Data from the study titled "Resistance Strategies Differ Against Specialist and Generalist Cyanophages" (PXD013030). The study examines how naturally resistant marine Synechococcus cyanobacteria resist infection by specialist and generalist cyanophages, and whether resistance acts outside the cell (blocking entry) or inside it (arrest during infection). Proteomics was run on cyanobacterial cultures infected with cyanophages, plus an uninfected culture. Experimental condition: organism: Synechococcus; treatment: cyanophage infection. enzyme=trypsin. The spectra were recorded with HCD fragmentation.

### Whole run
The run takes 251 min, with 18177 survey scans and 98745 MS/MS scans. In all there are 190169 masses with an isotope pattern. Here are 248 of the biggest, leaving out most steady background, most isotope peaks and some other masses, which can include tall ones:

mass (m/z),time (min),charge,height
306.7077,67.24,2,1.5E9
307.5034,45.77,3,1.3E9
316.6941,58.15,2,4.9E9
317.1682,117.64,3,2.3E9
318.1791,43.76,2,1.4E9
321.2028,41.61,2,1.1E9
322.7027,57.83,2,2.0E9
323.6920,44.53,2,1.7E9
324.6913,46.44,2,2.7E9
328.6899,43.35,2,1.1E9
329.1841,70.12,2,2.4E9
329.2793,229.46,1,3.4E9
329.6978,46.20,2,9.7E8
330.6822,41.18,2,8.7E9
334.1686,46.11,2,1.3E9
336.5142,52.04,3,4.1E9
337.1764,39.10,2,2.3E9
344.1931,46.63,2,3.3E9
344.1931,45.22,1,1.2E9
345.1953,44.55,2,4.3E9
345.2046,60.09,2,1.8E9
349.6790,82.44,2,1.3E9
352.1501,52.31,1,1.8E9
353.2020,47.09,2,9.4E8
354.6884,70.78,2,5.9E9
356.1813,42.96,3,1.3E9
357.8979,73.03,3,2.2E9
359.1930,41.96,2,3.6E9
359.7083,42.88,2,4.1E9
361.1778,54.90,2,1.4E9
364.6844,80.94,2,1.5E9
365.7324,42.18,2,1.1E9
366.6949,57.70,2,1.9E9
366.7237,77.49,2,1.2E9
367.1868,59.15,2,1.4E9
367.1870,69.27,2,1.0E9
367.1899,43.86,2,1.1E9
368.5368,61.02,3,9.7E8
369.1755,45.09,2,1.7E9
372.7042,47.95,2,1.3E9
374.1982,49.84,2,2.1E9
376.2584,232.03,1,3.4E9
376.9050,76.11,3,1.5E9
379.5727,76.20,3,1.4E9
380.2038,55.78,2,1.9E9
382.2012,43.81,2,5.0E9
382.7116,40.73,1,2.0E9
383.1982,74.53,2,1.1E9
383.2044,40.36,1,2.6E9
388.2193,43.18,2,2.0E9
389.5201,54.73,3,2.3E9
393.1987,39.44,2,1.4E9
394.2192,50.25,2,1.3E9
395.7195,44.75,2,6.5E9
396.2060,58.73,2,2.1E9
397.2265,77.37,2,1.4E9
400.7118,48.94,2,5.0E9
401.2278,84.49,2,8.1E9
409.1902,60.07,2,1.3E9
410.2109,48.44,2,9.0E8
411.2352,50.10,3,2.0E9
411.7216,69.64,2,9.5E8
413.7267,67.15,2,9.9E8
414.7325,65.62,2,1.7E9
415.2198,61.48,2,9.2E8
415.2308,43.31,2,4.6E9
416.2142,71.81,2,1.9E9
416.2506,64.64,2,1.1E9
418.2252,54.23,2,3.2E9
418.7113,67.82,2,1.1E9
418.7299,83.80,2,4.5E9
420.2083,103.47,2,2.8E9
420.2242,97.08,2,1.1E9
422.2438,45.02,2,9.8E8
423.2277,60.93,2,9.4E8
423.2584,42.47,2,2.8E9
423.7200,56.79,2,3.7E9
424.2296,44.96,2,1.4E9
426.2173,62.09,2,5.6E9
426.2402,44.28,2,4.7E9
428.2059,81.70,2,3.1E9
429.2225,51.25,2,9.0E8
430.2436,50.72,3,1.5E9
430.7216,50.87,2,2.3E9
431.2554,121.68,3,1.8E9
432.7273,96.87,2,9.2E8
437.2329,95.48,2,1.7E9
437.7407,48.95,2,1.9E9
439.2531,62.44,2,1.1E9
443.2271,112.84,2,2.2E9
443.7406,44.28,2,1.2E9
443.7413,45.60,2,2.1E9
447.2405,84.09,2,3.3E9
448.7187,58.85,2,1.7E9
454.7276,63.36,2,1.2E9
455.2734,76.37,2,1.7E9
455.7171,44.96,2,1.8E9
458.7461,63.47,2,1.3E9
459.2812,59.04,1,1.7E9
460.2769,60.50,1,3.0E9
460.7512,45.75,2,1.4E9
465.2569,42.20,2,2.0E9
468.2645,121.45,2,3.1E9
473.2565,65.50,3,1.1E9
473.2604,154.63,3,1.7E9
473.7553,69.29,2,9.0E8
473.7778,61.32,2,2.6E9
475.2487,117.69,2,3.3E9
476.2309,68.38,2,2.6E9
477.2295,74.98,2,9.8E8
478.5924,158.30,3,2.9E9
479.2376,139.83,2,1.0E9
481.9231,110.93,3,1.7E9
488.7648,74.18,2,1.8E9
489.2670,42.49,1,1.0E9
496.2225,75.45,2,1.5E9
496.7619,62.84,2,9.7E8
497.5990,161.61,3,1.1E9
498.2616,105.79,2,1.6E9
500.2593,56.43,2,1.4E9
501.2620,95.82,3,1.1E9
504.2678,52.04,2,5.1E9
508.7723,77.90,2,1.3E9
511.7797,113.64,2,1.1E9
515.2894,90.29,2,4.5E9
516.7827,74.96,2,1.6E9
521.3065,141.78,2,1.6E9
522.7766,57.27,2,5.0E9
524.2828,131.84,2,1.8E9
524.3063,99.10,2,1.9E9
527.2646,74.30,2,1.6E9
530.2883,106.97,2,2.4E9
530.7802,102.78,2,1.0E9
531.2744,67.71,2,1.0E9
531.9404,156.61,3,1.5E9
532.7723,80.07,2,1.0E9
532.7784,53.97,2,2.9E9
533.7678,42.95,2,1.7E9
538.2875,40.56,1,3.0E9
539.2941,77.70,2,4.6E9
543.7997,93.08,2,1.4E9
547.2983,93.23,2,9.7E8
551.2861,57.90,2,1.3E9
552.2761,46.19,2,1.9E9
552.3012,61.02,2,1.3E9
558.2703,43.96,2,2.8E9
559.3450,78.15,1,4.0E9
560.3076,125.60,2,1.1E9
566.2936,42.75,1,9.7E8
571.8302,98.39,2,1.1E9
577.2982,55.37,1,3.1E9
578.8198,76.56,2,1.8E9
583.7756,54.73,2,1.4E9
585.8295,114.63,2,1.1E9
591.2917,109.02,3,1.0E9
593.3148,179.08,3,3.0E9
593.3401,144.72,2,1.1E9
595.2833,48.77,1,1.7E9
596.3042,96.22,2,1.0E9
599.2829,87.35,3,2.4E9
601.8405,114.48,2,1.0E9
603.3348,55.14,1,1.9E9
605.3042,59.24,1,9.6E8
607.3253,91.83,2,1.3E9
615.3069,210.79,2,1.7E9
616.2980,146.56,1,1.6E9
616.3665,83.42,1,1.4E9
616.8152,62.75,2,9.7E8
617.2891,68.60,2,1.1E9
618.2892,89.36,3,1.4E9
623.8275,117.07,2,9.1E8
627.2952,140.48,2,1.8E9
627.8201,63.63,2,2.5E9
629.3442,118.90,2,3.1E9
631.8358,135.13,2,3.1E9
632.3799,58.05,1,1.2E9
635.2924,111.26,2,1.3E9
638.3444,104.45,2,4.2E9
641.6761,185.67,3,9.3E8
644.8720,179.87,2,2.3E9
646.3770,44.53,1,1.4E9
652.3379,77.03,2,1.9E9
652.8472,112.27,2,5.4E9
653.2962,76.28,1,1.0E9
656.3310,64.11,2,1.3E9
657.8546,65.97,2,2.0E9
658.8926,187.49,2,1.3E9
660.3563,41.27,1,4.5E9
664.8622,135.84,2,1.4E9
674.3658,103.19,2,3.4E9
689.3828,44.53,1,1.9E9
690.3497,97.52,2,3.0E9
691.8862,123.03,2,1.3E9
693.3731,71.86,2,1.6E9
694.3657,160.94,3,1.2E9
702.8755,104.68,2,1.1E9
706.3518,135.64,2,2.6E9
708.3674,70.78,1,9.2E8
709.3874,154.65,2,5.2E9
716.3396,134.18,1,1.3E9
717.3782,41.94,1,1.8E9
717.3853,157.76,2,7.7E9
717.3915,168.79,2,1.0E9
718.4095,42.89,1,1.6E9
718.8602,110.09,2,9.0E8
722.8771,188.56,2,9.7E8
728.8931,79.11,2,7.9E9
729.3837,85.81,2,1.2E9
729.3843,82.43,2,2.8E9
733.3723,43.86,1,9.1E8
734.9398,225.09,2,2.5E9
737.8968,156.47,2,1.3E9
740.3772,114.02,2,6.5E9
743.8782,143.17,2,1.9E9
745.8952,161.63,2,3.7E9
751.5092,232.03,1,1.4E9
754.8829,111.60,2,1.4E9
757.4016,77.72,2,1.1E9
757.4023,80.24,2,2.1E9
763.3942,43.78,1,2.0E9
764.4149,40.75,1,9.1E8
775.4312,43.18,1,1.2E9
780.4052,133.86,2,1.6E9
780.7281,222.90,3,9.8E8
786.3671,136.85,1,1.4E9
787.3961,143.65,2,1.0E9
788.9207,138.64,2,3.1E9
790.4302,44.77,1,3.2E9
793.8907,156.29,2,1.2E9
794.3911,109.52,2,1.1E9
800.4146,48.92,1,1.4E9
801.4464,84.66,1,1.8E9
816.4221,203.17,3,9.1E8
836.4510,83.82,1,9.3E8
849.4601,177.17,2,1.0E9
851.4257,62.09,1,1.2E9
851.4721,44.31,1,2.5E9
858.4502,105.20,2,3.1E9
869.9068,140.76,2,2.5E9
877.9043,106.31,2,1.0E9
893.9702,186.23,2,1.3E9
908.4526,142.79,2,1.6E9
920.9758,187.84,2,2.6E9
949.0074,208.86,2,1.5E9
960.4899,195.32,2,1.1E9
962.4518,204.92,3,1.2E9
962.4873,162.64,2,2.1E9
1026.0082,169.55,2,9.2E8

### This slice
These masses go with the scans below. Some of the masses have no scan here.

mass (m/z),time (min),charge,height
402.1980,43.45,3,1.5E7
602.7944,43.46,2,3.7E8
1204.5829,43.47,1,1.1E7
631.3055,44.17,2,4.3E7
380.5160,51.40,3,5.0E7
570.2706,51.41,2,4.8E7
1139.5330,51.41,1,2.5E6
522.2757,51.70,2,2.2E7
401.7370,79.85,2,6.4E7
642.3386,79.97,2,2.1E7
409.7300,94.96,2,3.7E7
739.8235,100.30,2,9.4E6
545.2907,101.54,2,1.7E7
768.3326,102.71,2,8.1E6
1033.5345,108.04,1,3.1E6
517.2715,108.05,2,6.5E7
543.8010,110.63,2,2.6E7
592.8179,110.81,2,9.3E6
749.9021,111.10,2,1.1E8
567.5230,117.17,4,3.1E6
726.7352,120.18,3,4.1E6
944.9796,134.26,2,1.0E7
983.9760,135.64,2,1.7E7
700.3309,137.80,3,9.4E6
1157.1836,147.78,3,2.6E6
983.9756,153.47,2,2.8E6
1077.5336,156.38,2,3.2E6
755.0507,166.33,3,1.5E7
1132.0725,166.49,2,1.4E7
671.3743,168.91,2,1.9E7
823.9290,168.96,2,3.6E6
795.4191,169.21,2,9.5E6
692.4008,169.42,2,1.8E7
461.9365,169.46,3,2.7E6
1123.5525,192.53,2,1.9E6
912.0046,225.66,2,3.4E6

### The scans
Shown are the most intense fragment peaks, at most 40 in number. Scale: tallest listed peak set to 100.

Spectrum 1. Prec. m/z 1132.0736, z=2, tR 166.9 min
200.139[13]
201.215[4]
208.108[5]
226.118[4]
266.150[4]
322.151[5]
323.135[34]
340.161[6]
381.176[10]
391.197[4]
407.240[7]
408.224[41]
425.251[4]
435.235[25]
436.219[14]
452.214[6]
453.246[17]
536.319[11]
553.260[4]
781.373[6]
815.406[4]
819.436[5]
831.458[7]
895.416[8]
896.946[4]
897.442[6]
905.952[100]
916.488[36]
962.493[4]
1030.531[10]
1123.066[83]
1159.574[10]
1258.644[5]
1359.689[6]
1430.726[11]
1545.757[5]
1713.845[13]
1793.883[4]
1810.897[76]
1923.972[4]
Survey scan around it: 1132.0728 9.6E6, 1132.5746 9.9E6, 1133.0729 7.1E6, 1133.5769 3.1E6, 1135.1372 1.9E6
Fragment assignments:
m/z 536.319: y4
m/z 819.436: y7 +PAD
m/z 916.488: y8 +P
m/z 1030.531: y9 +N
m/z 1159.574: y10 +E
m/z 1258.644: y11 +V
m/z 1359.689: y12 +T
m/z 1430.726: y13 +A
m/z 1545.757: y14 +D
m/z 1713.845: y16 +PA
m/z 1810.897: y17 +P
m/z 905.952: y17++
m/z 1923.972: y18 +I
m/z 962.493: y18++
m/z 226.118: b2 +QP
m/z 340.161: b3 +N
m/z 453.246: b4 +I
m/z 1793.883: y17-NH3
m/z 896.946: y17-H2O++
m/z 897.442: y17-NH3++
m/z 208.108: b2-H2O
m/z 322.151: b3-H2O
m/z 323.135: b3-NH3
m/z 435.235: b4-H2O
m/z 436.219: b4-NH3
m/z 815.406: b8-H2O
m/z 425.251: a4
m/z 1123.066: precursor-H2O++
m/z 266.150: int(PPA)
m/z 381.176: int(PPAD)
m/z 452.214: int(PPADA)
m/z 553.260: int(PPADAT)
Interpretation: QPNIPPADATVENPPADLFTR
Estimated probability: 99%
Other contenders: none found

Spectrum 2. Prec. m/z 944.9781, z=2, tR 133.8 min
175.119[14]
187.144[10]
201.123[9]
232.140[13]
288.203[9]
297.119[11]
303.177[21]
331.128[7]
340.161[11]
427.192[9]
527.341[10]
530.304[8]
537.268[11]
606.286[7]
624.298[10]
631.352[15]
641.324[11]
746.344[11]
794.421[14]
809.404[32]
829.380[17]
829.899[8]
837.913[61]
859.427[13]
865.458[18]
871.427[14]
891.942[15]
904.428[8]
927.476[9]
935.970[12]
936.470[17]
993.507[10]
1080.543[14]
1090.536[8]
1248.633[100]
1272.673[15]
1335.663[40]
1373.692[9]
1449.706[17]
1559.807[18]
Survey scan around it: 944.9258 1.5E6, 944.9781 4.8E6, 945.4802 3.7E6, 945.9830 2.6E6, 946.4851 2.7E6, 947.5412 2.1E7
Fragment assignments:
m/z 175.119: y1 +R
m/z 232.140: y2 +G
m/z 303.177: y3 +A
m/z 530.304: y5 +NI
m/z 631.352: y6 +T
m/z 794.421: y7 +Y
m/z 865.458: y8 +A
m/z 993.507: y9 +Q
m/z 1080.543: y10 +S
m/z 1248.633: y12 +PA
m/z 1335.663: y13 +S
m/z 1449.706: y14 +N
m/z 837.913: y17++ +GPA
m/z 641.324: b7
m/z 537.268: b6-NH3
m/z 624.298: b7-NH3
m/z 187.144: a2
m/z 935.970: precursor-H2O++
m/z 936.470: precursor-NH3++
m/z 340.161: int(GPAN)
Interpretation: TLGPANSPASQAYTNIAGR
Estimated probability: 99%
Other contenders: none found

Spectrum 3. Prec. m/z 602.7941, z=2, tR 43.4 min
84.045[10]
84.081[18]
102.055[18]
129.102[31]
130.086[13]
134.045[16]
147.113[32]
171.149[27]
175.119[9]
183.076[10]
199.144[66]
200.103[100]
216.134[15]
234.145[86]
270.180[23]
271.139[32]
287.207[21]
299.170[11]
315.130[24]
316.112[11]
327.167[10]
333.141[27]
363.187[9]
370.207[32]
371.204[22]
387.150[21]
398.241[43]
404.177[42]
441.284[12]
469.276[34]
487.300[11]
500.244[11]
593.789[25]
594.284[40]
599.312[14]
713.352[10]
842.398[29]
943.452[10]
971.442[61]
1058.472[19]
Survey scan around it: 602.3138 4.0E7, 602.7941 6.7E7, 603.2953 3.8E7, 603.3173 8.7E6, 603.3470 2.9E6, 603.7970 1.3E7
Fragment assignments:
m/z 147.113: y1 +K
m/z 234.145: y2 +S
m/z 363.187: y3 +E
m/z 371.204: b3 +RVD
m/z 500.244: b4 +E
m/z 599.312: b5 +V
m/z 713.352: b6 +N
m/z 842.398: b7 +E
m/z 971.442: b8 +E
m/z 1058.472: b9 +S
m/z 129.102: y1-H2O
m/z 130.086: y1-NH3
m/z 216.134: y2-H2O
m/z 943.452: a8
m/z 593.789: precursor-H2O++
m/z 594.284: precursor-NH3++
m/z 84.045: imm E-H2O
m/z 84.081: imm K-NH3
m/z 102.055: imm E
Interpretation: RVDEVNEESK
Estimated probability: 99%
Other contenders: none found

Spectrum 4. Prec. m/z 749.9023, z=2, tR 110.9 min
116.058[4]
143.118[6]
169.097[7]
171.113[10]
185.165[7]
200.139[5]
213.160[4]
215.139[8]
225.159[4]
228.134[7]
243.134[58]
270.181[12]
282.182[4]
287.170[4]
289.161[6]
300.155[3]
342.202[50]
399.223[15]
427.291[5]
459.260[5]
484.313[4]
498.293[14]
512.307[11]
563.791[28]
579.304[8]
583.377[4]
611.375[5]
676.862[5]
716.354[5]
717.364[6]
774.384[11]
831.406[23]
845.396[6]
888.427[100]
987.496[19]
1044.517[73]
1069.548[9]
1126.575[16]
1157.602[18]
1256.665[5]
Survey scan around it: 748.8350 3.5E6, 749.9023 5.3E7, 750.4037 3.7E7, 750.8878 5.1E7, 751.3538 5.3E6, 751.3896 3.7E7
Fragment assignments:
m/z 289.161: y2 +NR
m/z 717.364: y7
m/z 774.384: y8 +G
m/z 831.406: y9 +G
m/z 888.427: y10 +G
m/z 987.496: y11 +V
m/z 1044.517: y12 +G
m/z 1157.602: y13 +I
m/z 579.304: y13++
m/z 1256.665: y14 +V
m/z 243.134: b2 +IE
m/z 342.202: b3 +V
m/z 512.307: b5 +IG
m/z 611.375: b6 +V
m/z 215.139: a2
m/z 484.313: a5
m/z 583.377: a6
m/z 143.118: int(IG-CO)
m/z 171.113: int(IG)
m/z 185.165: int(VI-CO)
m/z 213.160: int(VI)
m/z 270.181: int(VIG)
m/z 399.223: int(EVIG)
Interpretation: IEVIGVGGGGSNAVNR
Estimated probability: 99%
Other contenders: none found

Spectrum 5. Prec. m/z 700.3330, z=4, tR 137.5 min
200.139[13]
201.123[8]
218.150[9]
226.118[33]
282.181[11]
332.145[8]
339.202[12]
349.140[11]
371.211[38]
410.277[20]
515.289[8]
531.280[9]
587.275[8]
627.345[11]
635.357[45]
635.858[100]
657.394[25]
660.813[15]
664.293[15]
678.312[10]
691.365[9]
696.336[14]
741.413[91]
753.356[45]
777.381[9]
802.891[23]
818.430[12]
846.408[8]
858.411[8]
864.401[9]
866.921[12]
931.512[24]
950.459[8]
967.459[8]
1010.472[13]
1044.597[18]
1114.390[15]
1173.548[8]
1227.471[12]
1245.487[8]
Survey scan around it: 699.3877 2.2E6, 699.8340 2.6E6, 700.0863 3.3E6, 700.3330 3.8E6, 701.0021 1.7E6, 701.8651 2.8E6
Fragment assignments:
m/z 218.150: y2 +AK
m/z 515.289: y5 +PEA
m/z 1173.548: y11
m/z 587.275: y11++
m/z 660.813: y12++ +F
m/z 696.336: y13++ +A
m/z 753.356: y14++ +N
m/z 802.891: y15++ +V
m/z 866.921: y16++ +Q
m/z 1010.472: y19++ +SAE
m/z 201.123: b2 +VT
m/z 664.293: b6
m/z 777.381: b7 +I
m/z 864.401: b8 +S
m/z 200.139: y2-H2O
m/z 858.411: y16-NH3++
m/z 846.408: b8-H2O
Interpretation: VTGDQYISAEQVNAFC(cam)GSKPEPEAAK via the M+2 peak
Estimated probability: 90%
Other contenders: none found

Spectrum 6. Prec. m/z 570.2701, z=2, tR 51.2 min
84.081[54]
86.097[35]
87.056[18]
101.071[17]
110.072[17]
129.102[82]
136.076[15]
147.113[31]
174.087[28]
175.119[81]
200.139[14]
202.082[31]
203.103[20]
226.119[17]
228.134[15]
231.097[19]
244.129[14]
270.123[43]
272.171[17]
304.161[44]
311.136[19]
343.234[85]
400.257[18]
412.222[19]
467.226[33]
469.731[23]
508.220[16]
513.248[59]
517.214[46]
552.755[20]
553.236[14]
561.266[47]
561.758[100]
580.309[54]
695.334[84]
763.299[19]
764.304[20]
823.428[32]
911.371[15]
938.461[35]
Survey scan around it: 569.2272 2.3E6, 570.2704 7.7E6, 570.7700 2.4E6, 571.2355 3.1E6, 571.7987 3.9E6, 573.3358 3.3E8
Fragment assignments:
m/z 175.119: y1 +R
m/z 304.161: y2 +E
m/z 467.226: y3 +Y
m/z 580.309: y4 +L
m/z 695.334: y5 +D
m/z 823.428: y6 +K
m/z 412.222: y6++
m/z 938.461: y7 +D
m/z 469.731: y7++
m/z 513.248: y8++ +S
m/z 202.082: b2 +NS
m/z 87.056: a1
m/z 174.087: a2
m/z 561.266: precursor-H2O++
m/z 561.758: precursor-NH3++
m/z 244.129: int(DK)
m/z 84.081: imm K-NH3
m/z 86.097: imm L/I
m/z 136.076: imm Y
Interpretation: NSDKDLYER
Estimated probability: 99%
Other contenders: none found

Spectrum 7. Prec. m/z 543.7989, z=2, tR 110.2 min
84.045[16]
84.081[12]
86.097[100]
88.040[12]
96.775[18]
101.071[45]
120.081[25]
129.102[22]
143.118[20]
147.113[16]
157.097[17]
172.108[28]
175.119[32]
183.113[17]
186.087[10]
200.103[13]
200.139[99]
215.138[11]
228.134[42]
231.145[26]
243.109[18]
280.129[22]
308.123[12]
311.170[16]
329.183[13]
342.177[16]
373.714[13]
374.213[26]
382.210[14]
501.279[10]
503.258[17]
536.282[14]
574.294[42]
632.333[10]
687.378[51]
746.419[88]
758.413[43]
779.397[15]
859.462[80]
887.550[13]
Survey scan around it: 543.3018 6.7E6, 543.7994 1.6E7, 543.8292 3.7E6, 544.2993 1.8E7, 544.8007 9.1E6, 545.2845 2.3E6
Fragment assignments:
m/z 175.119: y1 +R
m/z 374.213: y4 +AGA
m/z 503.258: y5 +E
m/z 574.294: y6 +A
m/z 687.378: y7 +L
m/z 758.413: y8 +A
m/z 859.462: y9 +T
m/z 228.134: b2 +NL
m/z 329.183: b3 +T
m/z 311.170: b3-H2O
m/z 382.210: b4-H2O
m/z 200.139: a2
m/z 200.103: int(AGA)
m/z 215.138: int(LT)
m/z 84.045: imm E-H2O
m/z 86.097: imm L/I
Interpretation: NLTALAEAGAR
Estimated probability: 99%
Other contenders: none found

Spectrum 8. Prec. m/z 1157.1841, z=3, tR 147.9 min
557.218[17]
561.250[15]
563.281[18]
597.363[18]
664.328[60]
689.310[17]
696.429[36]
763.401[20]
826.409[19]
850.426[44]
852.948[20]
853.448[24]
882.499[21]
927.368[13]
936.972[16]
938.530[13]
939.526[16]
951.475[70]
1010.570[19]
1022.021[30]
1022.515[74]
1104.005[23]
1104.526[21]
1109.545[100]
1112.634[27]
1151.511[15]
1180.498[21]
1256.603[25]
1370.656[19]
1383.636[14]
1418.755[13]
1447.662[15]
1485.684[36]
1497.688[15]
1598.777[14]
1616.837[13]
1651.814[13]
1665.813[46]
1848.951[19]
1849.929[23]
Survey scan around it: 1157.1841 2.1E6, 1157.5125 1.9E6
Fragment assignments:
m/z 563.281: y5
m/z 664.328: y6 +T
m/z 763.401: y7 +V
m/z 850.426: y8 +S
m/z 951.475: y9 +T
m/z 1022.515: y10 +A
m/z 1109.545: y11 +S
m/z 1256.603: y12 +F
m/z 1370.656: y13 +N
m/z 1485.684: y14 +D
m/z 1598.777: y15 +I
m/z 557.218: b6-NH3
m/z 1151.511: precursor-NH3+++
Interpretation: DTGNSVQLEDRH(ox)TDATDIDNFSATSVTNNSTK
Estimated probability: 30%
Other contenders: none found

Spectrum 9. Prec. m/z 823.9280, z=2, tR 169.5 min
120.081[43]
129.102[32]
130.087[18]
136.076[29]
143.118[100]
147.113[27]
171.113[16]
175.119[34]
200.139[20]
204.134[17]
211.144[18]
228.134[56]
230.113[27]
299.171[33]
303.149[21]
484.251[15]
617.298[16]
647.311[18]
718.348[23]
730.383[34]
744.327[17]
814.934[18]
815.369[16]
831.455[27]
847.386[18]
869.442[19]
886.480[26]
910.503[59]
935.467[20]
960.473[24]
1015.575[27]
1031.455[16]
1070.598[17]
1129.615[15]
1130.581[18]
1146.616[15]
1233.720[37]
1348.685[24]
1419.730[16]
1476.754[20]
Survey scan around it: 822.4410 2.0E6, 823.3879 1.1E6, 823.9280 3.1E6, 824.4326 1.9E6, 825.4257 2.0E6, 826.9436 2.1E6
Fragment assignments:
m/z 147.113: y1 +K
m/z 1146.616: y10
m/z 1348.685: y12 +SD
m/z 1419.730: y13 +A
m/z 1476.754: y14 +G
m/z 171.113: b1 +(cam)-L
m/z 228.134: b2 +G
m/z 299.171: b3 +A
m/z 129.102: y1-H2O
m/z 130.087: y1-NH3
m/z 143.118: a1
m/z 200.139: a2
Interpretation: (cam)-LGASDTEESLDVLIK
Estimated probability: 35%
Other contenders: none found

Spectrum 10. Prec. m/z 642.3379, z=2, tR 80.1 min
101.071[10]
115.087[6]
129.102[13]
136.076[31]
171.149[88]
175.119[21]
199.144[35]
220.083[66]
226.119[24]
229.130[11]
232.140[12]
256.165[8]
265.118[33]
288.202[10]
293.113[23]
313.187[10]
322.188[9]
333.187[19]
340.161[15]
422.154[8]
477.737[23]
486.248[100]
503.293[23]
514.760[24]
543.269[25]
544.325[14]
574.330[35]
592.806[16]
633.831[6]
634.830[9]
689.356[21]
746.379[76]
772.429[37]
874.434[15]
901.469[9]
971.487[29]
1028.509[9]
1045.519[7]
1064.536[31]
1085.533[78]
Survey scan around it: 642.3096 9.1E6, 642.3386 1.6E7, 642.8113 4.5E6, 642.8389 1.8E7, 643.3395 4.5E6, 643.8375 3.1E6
Fragment assignments:
m/z 175.119: y1 +R
m/z 232.140: y2 +G
m/z 333.187: y3 +T
m/z 503.293: y5 +GL
m/z 574.330: y6 +A
m/z 689.356: y7 +D
m/z 746.379: y8 +G
m/z 874.434: y9 +Q
m/z 971.487: y10 +P
m/z 486.248: y10++
m/z 1028.509: y11 +G
m/z 514.760: y11++
m/z 1085.533: y12 +G
m/z 543.269: y12++
m/z 592.806: y13++ +V
m/z 199.144: b2 +VV
m/z 256.165: b3 +G
m/z 313.187: b4 +G
m/z 477.737: y10-NH3++
m/z 171.149: a2
m/z 633.831: precursor-NH3++
m/z 226.119: int(PQ)
m/z 340.161: int(GGPQ)
m/z 101.071: imm Q
Interpretation: VVGGPQGDAGLTGR
Estimated probability: 99%
Other contenders: none found

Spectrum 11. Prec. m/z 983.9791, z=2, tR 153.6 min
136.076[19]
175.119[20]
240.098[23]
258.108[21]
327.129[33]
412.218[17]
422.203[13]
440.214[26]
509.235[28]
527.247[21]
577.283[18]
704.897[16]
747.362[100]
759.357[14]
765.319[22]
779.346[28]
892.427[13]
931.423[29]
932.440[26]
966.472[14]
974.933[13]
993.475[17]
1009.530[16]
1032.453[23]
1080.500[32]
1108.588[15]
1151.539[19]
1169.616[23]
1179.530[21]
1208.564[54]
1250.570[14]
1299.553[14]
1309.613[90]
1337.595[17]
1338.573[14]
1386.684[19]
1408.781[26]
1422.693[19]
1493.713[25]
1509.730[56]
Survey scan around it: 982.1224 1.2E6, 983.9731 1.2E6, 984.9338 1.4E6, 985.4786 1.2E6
Fragment assignments:
m/z 577.283: y5
m/z 779.346: y7 +SD
m/z 892.427: y8 +L
m/z 993.475: y9 +T
m/z 1080.500: y10 +S
m/z 1151.539: y11 +A
m/z 1208.564: y12 +G
m/z 1309.613: y13 +T
m/z 1422.693: y14 +I
m/z 1509.730: y15 +S
m/z 258.108: b2 +EQ
m/z 240.098: b2-H2O
m/z 327.129: b3-H2O
m/z 440.214: b4-H2O
m/z 527.247: b5-H2O
Interpretation: EQSISITGASTLSDSEVDK
Estimated probability: 99%
Other contenders: none found

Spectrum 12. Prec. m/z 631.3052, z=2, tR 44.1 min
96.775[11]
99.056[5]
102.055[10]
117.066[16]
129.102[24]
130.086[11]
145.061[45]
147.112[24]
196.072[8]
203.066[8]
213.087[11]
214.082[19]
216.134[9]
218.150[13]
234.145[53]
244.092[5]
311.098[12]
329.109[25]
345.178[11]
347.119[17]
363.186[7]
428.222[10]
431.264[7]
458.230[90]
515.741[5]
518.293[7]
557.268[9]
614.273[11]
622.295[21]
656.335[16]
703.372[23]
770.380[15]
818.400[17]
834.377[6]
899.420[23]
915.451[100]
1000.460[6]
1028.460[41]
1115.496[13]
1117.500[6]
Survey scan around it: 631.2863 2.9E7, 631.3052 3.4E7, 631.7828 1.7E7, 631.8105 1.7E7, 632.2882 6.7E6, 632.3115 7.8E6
Fragment assignments:
m/z 147.112: y1 +K
m/z 234.145: y2 +S
m/z 363.186: y3 +E
m/z 834.377: y7
m/z 428.222: b3 +(cam)-RVD
m/z 557.268: b4 +E
m/z 656.335: b5 +V
m/z 770.380: b6 +N
m/z 899.420: b7 +E
m/z 1028.460: b8 +E
m/z 1115.496: b9 +S
m/z 129.102: y1-H2O
m/z 130.086: y1-NH3
m/z 216.134: y2-H2O
m/z 345.178: y3-H2O
m/z 515.741: y9-H2O++
m/z 1000.460: a8
m/z 622.295: precursor-H2O++
m/z 102.055: imm E
Interpretation: (cam)-RVDEVNEESK
Estimated probability: 45%
Other contenders: RVD(cam)EVNEESK, 20%
These differ only in where the modification sits.

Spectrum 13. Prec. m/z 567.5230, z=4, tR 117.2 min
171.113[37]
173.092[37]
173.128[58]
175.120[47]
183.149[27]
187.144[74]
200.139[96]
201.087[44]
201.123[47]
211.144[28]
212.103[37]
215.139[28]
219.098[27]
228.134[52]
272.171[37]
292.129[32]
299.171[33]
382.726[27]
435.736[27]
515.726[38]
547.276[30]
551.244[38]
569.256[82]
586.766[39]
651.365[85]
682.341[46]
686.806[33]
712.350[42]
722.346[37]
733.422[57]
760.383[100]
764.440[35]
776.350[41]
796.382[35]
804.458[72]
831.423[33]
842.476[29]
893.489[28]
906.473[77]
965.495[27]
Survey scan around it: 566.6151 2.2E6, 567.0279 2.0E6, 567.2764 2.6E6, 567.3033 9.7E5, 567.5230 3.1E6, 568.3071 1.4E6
Fragment assignments:
m/z 175.120: y1 +R
m/z 712.350: y7
m/z 515.726: y10++ +SC(cam)A
m/z 551.244: y11++ +A
m/z 586.766: y12++ +A
m/z 686.806: y14++ +AE
m/z 651.365: b7
m/z 764.440: b8 +L
m/z 382.726: b8++
m/z 893.489: b9 +E
m/z 547.276: b11++ +AE
Interpretation: GRPTPAALEAEAASC(cam)AGTHGQGR via the M+2 peak
Estimated probability: 90%
Other contenders: none found

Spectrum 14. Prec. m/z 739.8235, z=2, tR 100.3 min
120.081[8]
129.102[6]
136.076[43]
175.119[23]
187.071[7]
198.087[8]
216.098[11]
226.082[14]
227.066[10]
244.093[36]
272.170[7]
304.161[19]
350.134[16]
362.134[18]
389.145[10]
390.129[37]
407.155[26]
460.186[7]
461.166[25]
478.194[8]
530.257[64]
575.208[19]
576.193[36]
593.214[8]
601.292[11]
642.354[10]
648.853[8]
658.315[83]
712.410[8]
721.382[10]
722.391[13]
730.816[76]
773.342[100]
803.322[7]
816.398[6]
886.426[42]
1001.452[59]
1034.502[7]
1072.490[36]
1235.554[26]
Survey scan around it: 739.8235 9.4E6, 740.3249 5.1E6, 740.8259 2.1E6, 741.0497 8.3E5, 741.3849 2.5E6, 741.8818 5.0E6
Fragment assignments:
m/z 175.119: y1 +R
m/z 304.161: y2 +E
m/z 530.257: y4 +PE
m/z 601.292: y5 +A
m/z 658.315: y6 +G
m/z 773.342: y7 +D
m/z 886.426: y8 +I
m/z 1001.452: y9 +D
m/z 1072.490: y10 +A
m/z 1235.554: y11 +Y
m/z 244.093: b2 +QD
m/z 407.155: b3 +Y
m/z 478.194: b4 +A
m/z 593.214: b5 +D
m/z 226.082: b2-H2O
m/z 227.066: b2-NH3
m/z 389.145: b3-H2O
m/z 390.129: b3-NH3
m/z 460.186: b4-H2O
m/z 461.166: b4-NH3
m/z 575.208: b5-H2O
m/z 576.193: b5-NH3
m/z 803.322: b7-H2O
m/z 216.098: a2
m/z 730.816: precursor-H2O++
m/z 187.071: int(AD)
m/z 350.134: int(DYA)
m/z 136.076: imm Y
Interpretation: QDYADIDGAPEER
Estimated probability: 99%
Other contenders: none found

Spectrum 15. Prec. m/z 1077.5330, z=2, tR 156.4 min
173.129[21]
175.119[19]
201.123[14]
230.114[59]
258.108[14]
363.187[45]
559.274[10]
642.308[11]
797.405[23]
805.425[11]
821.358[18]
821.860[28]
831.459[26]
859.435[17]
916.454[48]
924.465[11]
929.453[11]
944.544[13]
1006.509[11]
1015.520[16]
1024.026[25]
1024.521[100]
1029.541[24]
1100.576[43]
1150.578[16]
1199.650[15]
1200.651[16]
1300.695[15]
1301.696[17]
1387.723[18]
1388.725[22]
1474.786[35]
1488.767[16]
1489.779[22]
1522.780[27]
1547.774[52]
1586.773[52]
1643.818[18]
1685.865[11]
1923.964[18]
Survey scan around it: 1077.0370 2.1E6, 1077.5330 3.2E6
Fragment assignments:
m/z 230.114: y3 +PGG
m/z 1643.818: y16
m/z 1923.964: b18
Interpretation: GEEPPPLPGHVLTQDLDQPGG via the M+1 peak
Estimated probability: 35%
Other contenders: MVGEWTASC(cam)SFRGLLGNIR, 20%
The fragments do not clearly separate these candidates.

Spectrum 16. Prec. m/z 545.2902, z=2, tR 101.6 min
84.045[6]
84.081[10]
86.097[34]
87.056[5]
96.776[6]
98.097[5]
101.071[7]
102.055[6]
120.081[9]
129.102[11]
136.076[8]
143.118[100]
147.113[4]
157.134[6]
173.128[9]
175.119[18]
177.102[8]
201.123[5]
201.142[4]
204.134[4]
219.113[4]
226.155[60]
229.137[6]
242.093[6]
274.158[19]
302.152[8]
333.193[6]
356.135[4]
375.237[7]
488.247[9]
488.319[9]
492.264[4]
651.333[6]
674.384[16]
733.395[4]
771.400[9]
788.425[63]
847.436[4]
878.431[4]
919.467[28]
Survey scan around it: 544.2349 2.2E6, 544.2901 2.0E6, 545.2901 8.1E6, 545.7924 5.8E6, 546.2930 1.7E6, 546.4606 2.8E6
Fragment assignments:
m/z 175.119: y1 +R
m/z 375.237: y3 +TV
m/z 488.319: y4 +I
m/z 674.384: y6 +GE
m/z 788.425: y7 +N
m/z 919.467: y8 +M
m/z 302.152: b2 +(cam)-LM
m/z 771.400: y7-NH3
m/z 143.118: a1
m/z 274.158: a2
m/z 173.128: int(TV-CO)
m/z 201.123: int(TV)
m/z 84.045: imm E-H2O
m/z 86.097: imm L/I
m/z 87.056: imm N
m/z 102.055: imm E
Interpretation: (cam)-LMNGEITVR
Estimated probability: 85%
Other contenders: none found

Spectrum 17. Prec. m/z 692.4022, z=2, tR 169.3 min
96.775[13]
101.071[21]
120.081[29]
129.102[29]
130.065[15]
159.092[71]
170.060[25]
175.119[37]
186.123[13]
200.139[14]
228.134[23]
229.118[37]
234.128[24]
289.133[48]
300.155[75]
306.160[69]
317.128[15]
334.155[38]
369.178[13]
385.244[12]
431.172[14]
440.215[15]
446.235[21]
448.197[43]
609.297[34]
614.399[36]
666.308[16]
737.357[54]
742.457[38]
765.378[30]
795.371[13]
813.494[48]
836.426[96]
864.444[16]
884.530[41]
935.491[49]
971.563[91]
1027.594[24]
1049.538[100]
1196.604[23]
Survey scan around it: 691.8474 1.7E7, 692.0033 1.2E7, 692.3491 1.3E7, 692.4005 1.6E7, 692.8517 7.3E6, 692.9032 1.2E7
Fragment assignments:
m/z 175.119: y1 +R
m/z 614.399: y6
m/z 742.457: y7 +Q
m/z 813.494: y8 +A
m/z 884.530: y9 +A
m/z 971.563: y10 +S
m/z 229.118: b2 +LD
m/z 300.155: b3 +A
m/z 101.071: imm Q
Interpretation: LDALSAAQGLAVVR
Estimated probability: 99%
Other contenders: none found
Probably co-isolated: WFNVVQYGVDR (2+, m/z 691.85): b2 334.155, y4 446.235, b3 448.197, y5 609.297, y6 737.357, y7 836.426, y8 935.491, y9 1049.538, y10 1196.604

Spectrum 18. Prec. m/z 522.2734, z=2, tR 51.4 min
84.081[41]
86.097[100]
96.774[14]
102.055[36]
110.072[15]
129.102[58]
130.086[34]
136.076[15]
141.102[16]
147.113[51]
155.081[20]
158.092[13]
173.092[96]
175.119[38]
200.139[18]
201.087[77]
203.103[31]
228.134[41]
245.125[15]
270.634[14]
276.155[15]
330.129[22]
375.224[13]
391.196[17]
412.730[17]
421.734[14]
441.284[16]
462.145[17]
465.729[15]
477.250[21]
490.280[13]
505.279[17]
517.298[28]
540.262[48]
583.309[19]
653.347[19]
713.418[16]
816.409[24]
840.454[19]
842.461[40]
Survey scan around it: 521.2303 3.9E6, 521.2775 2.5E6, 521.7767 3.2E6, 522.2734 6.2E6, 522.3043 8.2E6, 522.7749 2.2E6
Fragment assignments:
m/z 175.119: y1 +R
m/z 540.262: y4 +HNN
m/z 270.634: y4++
m/z 653.347: y5 +I
m/z 816.409: y6 +Y
m/z 465.729: y7++ +N
m/z 228.134: b2 +IN
m/z 391.196: b3 +Y
m/z 158.092: y1-NH3
m/z 200.139: a2
m/z 86.097: imm L/I
m/z 110.072: imm H
m/z 136.076: imm Y
Interpretation: INYIHNNR
Estimated probability: 99%
Other contenders: none found

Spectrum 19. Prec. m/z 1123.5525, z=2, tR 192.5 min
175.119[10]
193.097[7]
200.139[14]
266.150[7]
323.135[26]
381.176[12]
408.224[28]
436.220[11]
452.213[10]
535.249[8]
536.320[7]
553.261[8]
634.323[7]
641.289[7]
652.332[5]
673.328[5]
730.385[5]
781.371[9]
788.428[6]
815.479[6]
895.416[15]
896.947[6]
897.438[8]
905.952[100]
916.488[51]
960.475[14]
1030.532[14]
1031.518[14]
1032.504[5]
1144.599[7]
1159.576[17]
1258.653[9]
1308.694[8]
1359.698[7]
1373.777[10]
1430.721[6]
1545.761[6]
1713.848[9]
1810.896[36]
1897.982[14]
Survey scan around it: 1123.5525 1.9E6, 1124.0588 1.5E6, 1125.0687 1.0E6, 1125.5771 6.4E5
Against scan 1, the neutral mass is about 17.04 Da lighter. Recurring here: that scan's y10, y11, y12, y13, y14, y16, y17 and y17++.
Fragment assignments:
m/z 175.119: y1 +R
m/z 536.320: y4 +LFT
m/z 916.488: y8
m/z 1030.532: y9 +N
m/z 1159.576: y10 +E
m/z 1258.653: y11 +V
m/z 1359.698: y12 +T
m/z 1430.721: y13 +A
m/z 1545.761: y14 +D
m/z 1713.848: y16 +PA
m/z 1810.896: y17 +P
m/z 905.952: y17++
m/z 323.135: b3 +(pyro)-QPN
m/z 436.220: b4 +I
m/z 634.323: y5-NH3
m/z 896.947: y17-H2O++
m/z 897.438: y17-NH3++
m/z 408.224: a4
m/z 266.150: int(PPA)
m/z 381.176: int(PPAD)
m/z 452.213: int(PPADA)
m/z 553.261: int(PPADAT)
Interpretation: (pyro)-QPNIPPADATVENPPADLFTR
Estimated probability: 90%
Other contenders: none found

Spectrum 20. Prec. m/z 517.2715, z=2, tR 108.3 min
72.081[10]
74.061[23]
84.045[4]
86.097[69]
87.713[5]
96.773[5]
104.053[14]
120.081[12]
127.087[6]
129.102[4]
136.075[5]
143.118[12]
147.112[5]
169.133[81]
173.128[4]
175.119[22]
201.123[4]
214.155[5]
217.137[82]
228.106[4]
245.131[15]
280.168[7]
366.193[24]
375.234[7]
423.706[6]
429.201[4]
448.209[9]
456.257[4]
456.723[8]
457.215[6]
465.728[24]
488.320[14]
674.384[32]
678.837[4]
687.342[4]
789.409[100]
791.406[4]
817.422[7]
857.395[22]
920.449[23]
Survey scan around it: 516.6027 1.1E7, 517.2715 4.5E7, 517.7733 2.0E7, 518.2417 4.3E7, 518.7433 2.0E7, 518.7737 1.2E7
Against scan 16, this peptide measures about 56.04 Da lighter. Recurring here: that scan's y1, y3, y4 and y6.
Fragment assignments:
m/z 175.119: y1 +R
m/z 375.234: y3 +TV
m/z 488.320: y4 +I
m/z 674.384: y6 +GE
m/z 789.409: y7 +N(deam)
m/z 920.449: y8 +M
m/z 245.131: b2 +LM
m/z 217.137: a2
m/z 173.128: int(TV-CO)
m/z 201.123: int(TV)
m/z 72.081: imm V
m/z 74.061: imm T
m/z 84.045: imm E-H2O
m/z 86.097: imm L/I
m/z 104.053: imm M
Interpretation: LMN(deam)GEITVR
Estimated probability: 99%
Other contenders: none found

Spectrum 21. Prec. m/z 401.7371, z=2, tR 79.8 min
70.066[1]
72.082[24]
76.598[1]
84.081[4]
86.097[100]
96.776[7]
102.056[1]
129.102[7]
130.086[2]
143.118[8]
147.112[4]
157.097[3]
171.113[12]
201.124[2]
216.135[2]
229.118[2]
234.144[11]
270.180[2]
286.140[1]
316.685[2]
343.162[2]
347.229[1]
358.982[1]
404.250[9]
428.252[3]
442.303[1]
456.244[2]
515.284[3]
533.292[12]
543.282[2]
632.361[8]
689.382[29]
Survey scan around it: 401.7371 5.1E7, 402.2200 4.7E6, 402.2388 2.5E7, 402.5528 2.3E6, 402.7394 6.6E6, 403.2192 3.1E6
Fragment assignments:
m/z 147.112: y1 +K
m/z 234.144: y2 +S
m/z 347.229: y3 +I
m/z 404.250: y4 +G
m/z 533.292: y5 +E
m/z 632.361: y6 +V
m/z 316.685: y6++
m/z 689.382: y7 +G
m/z 171.113: b2 +LG
m/z 270.180: b3 +V
m/z 456.244: b5 +EG
m/z 129.102: y1-H2O
m/z 130.086: y1-NH3
m/z 216.135: y2-H2O
m/z 515.284: y5-H2O
m/z 143.118: a2
m/z 428.252: a5
m/z 157.097: int(GV)
m/z 201.124: int(IS)
m/z 229.118: int(VE)
m/z 286.140: int(GVE)
m/z 343.162: int(GVEG)
m/z 72.082: imm V
m/z 84.081: imm K-NH3
m/z 86.097: imm L/I
m/z 102.056: imm E
Interpretation: LGVEGISK
Estimated probability: 99%
Other contenders: none found

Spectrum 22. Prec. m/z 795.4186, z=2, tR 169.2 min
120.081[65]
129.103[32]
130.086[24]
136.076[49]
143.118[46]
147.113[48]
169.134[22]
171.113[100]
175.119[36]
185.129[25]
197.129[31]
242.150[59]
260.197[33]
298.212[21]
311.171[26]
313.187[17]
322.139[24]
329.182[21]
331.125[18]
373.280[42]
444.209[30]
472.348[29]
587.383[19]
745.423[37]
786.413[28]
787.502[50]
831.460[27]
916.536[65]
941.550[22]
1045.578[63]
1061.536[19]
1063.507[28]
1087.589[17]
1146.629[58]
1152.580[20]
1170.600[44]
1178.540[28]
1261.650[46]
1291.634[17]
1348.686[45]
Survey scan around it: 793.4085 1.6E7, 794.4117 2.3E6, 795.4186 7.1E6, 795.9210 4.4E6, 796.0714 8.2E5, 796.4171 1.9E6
Fragment assignments:
m/z 147.113: y1 +K
m/z 260.197: y2 +I
m/z 373.280: y3 +L
m/z 472.348: y4 +V
m/z 916.536: y8
m/z 1045.578: y9 +E
m/z 1146.629: y10 +T
m/z 1261.650: y11 +D
m/z 1348.686: y12 +S
m/z 171.113: b2 +LG
m/z 242.150: b3 +A
m/z 329.182: b4 +S
m/z 444.209: b5 +D
m/z 129.103: y1-H2O
m/z 130.086: y1-NH3
m/z 311.171: b4-H2O
m/z 143.118: a2
m/z 786.413: precursor-H2O++
m/z 331.125: int(GASD)
Interpretation: LGASDTEESLDVLIK
Estimated probability: 99%
Other contenders: none found

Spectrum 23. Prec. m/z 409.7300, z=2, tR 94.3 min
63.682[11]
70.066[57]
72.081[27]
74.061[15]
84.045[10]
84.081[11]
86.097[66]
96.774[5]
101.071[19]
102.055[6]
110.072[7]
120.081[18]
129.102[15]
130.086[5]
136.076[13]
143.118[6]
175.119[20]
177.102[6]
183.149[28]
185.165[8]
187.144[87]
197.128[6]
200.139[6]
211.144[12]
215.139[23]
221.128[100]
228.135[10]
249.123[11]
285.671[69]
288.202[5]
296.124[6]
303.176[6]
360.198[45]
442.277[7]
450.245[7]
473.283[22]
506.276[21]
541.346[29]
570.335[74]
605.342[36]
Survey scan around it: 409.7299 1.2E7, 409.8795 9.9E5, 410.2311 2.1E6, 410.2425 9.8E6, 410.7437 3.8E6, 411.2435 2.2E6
Fragment assignments:
m/z 175.119: y1 +R
m/z 303.176: y3 +AG
m/z 360.198: y4 +G
m/z 473.283: y5 +L
m/z 570.335: y6 +P
m/z 285.671: y6++
m/z 249.123: b2 +TF
m/z 74.061: a1
m/z 221.128: a2
m/z 183.149: int(PL-CO)
m/z 211.144: int(PL)
m/z 70.066: imm P
m/z 86.097: imm L/I
m/z 120.081: imm F
Interpretation: TFPLGAGR
Estimated probability: 99%
Other contenders: none found

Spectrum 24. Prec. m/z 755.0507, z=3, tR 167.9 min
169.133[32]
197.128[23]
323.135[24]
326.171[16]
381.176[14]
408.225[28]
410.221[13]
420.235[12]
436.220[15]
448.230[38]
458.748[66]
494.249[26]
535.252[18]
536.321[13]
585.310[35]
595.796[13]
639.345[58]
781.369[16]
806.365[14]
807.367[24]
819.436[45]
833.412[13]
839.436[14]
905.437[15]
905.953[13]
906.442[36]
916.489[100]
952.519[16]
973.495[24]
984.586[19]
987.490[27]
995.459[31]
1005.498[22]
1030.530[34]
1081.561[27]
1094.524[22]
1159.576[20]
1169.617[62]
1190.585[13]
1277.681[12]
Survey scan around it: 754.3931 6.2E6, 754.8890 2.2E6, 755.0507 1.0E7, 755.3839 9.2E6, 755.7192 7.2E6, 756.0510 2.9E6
Same neutral mass as scan 1, in a different charge state. Shared peaks include scan 1's y4, y7, y8, y9, y10 and y17++.
Fragment assignments:
m/z 536.321: y4
m/z 819.436: y7 +PAD
m/z 410.221: y7++
m/z 916.489: y8 +P
m/z 458.748: y8++
m/z 1030.530: y9 +N
m/z 1159.576: y10 +E
m/z 905.953: y17++
m/z 833.412: b8
m/z 1005.498: b10 +AT
m/z 323.135: b3-NH3
m/z 436.220: b4-NH3
m/z 987.490: b10-H2O
m/z 381.176: int(PPAD)
Interpretation: QPNIPPADATVENPPADLFTR
Estimated probability: 90%
Other contenders: none found

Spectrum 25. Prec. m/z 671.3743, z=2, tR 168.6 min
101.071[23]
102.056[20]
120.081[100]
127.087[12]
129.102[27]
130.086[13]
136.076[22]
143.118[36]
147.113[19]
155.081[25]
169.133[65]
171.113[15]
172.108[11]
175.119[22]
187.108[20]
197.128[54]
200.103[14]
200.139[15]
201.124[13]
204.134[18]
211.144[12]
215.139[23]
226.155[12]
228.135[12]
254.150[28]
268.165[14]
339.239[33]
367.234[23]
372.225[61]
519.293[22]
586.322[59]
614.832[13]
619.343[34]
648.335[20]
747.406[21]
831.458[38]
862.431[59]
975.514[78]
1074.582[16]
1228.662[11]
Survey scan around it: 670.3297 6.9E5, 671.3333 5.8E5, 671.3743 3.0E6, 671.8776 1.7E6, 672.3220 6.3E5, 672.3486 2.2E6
Fragment assignments:
m/z 147.113: y1 +K
m/z 204.134: y2 +G
m/z 372.225: y4 +PA
m/z 519.293: y5 +F
m/z 648.335: y6 +E
m/z 747.406: y7 +V
m/z 862.431: y8 +D
m/z 975.514: y9 +L
m/z 1074.582: y10 +V
m/z 586.322: y11++ +P
m/z 1228.662: y12 +G
m/z 614.832: y12++
m/z 171.113: b2 +IG
m/z 268.165: b3 +P
m/z 367.234: b4 +V
m/z 129.102: y1-H2O
m/z 130.086: y1-NH3
m/z 187.108: y2-NH3
m/z 143.118: a2
m/z 339.239: a4
m/z 127.087: int(GP-CO)
m/z 155.081: int(GP)
m/z 169.133: int(PV-CO)
m/z 197.128: int(PV)
m/z 254.150: int(GPV)
m/z 102.056: imm E
m/z 120.081: imm F
Interpretation: IGPVLDVEFPAGK
Estimated probability: 99%
Other contenders: none found

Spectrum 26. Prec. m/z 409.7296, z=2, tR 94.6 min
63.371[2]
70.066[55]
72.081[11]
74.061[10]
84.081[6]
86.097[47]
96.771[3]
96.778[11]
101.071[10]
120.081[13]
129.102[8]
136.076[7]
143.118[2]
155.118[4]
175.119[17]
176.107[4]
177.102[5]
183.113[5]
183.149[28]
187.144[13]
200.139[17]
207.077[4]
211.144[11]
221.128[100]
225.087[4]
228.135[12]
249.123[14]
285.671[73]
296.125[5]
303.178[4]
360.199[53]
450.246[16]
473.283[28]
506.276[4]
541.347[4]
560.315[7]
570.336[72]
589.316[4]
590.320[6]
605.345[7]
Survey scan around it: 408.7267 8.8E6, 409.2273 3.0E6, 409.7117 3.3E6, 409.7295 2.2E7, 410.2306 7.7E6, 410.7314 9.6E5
Same precursor as scan 23 and at about the same time. Recurring here: that scan's b2, y1, y3, y4, y5, y6 and y6++.
Fragment assignments:
m/z 175.119: y1 +R
m/z 303.178: y3 +AG
m/z 360.199: y4 +G
m/z 473.283: y5 +L
m/z 570.336: y6 +P
m/z 285.671: y6++
m/z 249.123: b2 +TF
m/z 74.061: a1
m/z 221.128: a2
m/z 183.149: int(PL-CO)
m/z 211.144: int(PL)
m/z 70.066: imm P
m/z 86.097: imm L/I
m/z 120.081: imm F
Interpretation: TFPLGAGR
Estimated probability: 99%
Other contenders: none found

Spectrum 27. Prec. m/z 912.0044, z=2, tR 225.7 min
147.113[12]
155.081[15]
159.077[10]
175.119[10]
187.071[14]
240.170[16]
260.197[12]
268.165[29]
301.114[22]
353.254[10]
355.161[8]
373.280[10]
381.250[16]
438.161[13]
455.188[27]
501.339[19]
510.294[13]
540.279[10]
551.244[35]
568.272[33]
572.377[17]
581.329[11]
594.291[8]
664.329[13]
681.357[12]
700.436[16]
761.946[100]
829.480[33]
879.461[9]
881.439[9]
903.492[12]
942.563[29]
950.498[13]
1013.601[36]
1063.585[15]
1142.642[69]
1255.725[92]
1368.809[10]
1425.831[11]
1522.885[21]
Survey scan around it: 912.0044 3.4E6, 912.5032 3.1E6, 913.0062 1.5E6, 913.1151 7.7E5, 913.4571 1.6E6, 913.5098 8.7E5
Fragment assignments:
m/z 147.113: y1 +K
m/z 260.197: y2 +L
m/z 373.280: y3 +L
m/z 501.339: y5 +GA
m/z 572.377: y6 +A
m/z 700.436: y7 +Q
m/z 829.480: y8 +E
m/z 942.563: y9 +L
m/z 1013.601: y10 +A
m/z 1142.642: y11 +E
m/z 1255.725: y12 +I
m/z 1368.809: y13 +I
m/z 1425.831: y14 +G
m/z 1522.885: y15 +P
m/z 761.946: y15++
m/z 187.071: b2 +DA
m/z 301.114: b3 +N
m/z 455.188: b5 +PG
m/z 568.272: b6 +I
m/z 681.357: b7 +I
m/z 881.439: b9 +EA
m/z 438.161: b5-NH3
m/z 551.244: b6-NH3
m/z 664.329: b7-NH3
m/z 159.077: a2
m/z 540.279: a6
m/z 903.492: precursor-NH3++
m/z 155.081: int(PG)
m/z 268.165: int(PGI)
m/z 381.250: int(PGII)
m/z 510.294: int(PGIIE)
m/z 581.329: int(PGIIEA)
Interpretation: DANPGIIEALEQAGALLK
Estimated probability: 90%
Other contenders: none found

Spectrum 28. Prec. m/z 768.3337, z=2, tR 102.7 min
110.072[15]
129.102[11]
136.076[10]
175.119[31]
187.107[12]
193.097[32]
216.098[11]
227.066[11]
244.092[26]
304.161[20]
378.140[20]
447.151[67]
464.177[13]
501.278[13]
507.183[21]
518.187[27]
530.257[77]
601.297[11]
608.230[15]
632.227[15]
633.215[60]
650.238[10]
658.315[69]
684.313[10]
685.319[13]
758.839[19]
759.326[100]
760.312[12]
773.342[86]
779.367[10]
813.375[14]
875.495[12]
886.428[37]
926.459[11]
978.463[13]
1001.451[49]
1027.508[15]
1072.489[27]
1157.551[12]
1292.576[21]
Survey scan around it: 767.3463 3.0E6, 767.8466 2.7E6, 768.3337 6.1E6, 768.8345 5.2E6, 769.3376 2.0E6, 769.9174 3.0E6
Fragment assignments: none made
Interpretation: no peptide assigned

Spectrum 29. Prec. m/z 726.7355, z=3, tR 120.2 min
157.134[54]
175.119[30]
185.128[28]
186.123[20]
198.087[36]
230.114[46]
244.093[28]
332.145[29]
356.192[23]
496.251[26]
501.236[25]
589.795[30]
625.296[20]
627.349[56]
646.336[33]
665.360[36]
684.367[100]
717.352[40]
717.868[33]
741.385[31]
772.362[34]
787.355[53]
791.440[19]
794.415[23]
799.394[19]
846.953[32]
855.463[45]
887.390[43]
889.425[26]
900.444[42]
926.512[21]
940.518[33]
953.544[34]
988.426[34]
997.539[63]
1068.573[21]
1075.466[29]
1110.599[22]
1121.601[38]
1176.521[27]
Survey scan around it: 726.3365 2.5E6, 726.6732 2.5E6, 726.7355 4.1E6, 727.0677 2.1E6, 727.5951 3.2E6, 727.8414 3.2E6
Fragment assignments:
m/z 627.349: y6
m/z 741.385: y7 +N
m/z 926.512: y9 +GK
m/z 997.539: y10 +A
m/z 791.440: y15++
m/z 855.463: y16++ +Q
m/z 940.518: y18++ +GI
m/z 665.360: y19+++ +N
m/z 185.128: b2 +AL
m/z 356.192: b4 +NG
m/z 953.544: b9
m/z 1068.573: b10 +D
m/z 846.953: y16-NH3++
m/z 157.134: a2
Interpretation: ALNGIQLDKDLAGKNPNPTAK
Estimated probability: 99%
Other contenders: none found

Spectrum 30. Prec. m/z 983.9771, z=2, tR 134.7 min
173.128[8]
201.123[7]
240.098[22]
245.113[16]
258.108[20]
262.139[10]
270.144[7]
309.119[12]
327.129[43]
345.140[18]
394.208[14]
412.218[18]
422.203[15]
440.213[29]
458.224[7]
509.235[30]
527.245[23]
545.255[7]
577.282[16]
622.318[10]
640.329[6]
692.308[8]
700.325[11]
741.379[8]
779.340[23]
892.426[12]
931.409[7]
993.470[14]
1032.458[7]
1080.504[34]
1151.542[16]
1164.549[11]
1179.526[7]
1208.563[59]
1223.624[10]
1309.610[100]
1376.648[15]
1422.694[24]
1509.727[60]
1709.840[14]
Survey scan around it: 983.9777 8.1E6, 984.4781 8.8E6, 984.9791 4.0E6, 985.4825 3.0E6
Same precursor as scan 11, but 19 min earlier. Recurring here: that scan's y8, y9, y10, y11, y12, y13, y14 and y15.
Fragment assignments:
m/z 262.139: y2 +DK
m/z 577.282: y5 +SEV
m/z 692.308: y6 +D
m/z 779.340: y7 +S
m/z 892.426: y8 +L
m/z 993.470: y9 +T
m/z 1080.504: y10 +S
m/z 1151.542: y11 +A
m/z 1208.563: y12 +G
m/z 1309.610: y13 +T
m/z 1422.694: y14 +I
m/z 1509.727: y15 +S
m/z 1709.840: y17 +SI
m/z 258.108: b2 +EQ
m/z 345.140: b3 +S
m/z 458.224: b4 +I
m/z 545.255: b5 +S
m/z 245.113: y2-NH3
m/z 240.098: b2-H2O
m/z 327.129: b3-H2O
m/z 440.213: b4-H2O
m/z 527.245: b5-H2O
m/z 640.329: b6-H2O
m/z 741.379: b7-H2O
m/z 173.128: int(SI-CO)
m/z 201.123: int(SI)
Interpretation: EQSISITGASTLSDSEVDK
Estimated probability: 99%
Other contenders: none found

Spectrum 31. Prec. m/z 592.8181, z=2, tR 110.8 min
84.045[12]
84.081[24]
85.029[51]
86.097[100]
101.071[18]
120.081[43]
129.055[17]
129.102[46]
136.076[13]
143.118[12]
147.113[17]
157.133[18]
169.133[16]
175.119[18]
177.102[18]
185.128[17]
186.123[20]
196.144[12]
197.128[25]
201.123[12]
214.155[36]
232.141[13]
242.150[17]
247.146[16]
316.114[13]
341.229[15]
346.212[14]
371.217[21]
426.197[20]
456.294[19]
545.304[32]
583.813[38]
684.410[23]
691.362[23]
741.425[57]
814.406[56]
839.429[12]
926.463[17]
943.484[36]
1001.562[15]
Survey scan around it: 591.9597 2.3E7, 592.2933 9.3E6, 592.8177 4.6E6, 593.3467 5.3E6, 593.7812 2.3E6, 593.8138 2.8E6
Fragment assignments:
m/z 175.119: y1 +R
m/z 232.141: y2 +G
m/z 545.304: y5 +ALE
m/z 741.425: y7 +PV
m/z 371.217: y7++
m/z 943.484: y9 +SD
m/z 242.150: b2 +QL
m/z 839.429: y8-NH3
m/z 926.463: y9-NH3
m/z 426.197: b4-H2O
m/z 101.071: a1
m/z 214.155: a2
m/z 583.813: precursor-H2O++
m/z 157.133: int(AL-CO)
m/z 169.133: int(PV-CO)
m/z 185.128: int(AL)
m/z 197.128: int(PV)
m/z 201.123: int(LS)
m/z 84.045: imm E-H2O
m/z 86.097: imm L/I
Interpretation: QLSDPVALEGR
Estimated probability: 99%
Other contenders: none found

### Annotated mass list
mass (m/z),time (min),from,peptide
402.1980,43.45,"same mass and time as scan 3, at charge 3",RVDEVNEESK
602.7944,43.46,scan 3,RVDEVNEESK
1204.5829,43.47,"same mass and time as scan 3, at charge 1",RVDEVNEESK
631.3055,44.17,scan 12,(cam)-RVDEVNEESK (only a guess)
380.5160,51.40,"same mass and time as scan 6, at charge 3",NSDKDLYER
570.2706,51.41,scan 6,NSDKDLYER
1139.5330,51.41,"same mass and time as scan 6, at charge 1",NSDKDLYER
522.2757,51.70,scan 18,INYIHNNR
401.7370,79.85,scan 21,LGVEGISK
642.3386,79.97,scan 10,VVGGPQGDAGLTGR
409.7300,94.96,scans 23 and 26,TFPLGAGR
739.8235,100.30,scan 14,QDYADIDGAPEER
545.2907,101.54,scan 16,(cam)-LMNGEITVR
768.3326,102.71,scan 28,unknown
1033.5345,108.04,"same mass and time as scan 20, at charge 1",LMN(deam)GEITVR
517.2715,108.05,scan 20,LMN(deam)GEITVR
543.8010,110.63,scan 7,NLTALAEAGAR
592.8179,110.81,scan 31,QLSDPVALEGR
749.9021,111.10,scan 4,IEVIGVGGGGSNAVNR
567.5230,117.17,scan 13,GRPTPAALEAEAASC(cam)AGTHGQGR via the M+2 peak
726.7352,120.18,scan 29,ALNGIQLDKDLAGKNPNPTAK
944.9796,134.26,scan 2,TLGPANSPASQAYTNIAGR
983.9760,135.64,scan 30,EQSISITGASTLSDSEVDK
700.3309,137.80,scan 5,VTGDQYISAEQVNAFC(cam)GSKPEPEAAK via the M+2 peak
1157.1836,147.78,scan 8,DTGNSVQLEDRH(ox)TDATDIDNFSATSVTNNSTK (only a guess)
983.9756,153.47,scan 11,EQSISITGASTLSDSEVDK
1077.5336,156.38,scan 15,GEEPPPLPGHVLTQDLDQPGG via the M+1 peak (only a guess)
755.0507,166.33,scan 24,QPNIPPADATVENPPADLFTR
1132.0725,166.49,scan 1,QPNIPPADATVENPPADLFTR
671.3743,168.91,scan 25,IGPVLDVEFPAGK
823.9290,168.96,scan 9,(cam)-LGASDTEESLDVLIK (only a guess)
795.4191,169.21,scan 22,LGASDTEESLDVLIK
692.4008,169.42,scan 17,LDALSAAQGLAVVR
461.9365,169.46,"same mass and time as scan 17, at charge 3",LDALSAAQGLAVVR
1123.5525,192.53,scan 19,(pyro)-QPNIPPADATVENPPADLFTR
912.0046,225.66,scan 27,DANPGIIEALEQAGALLK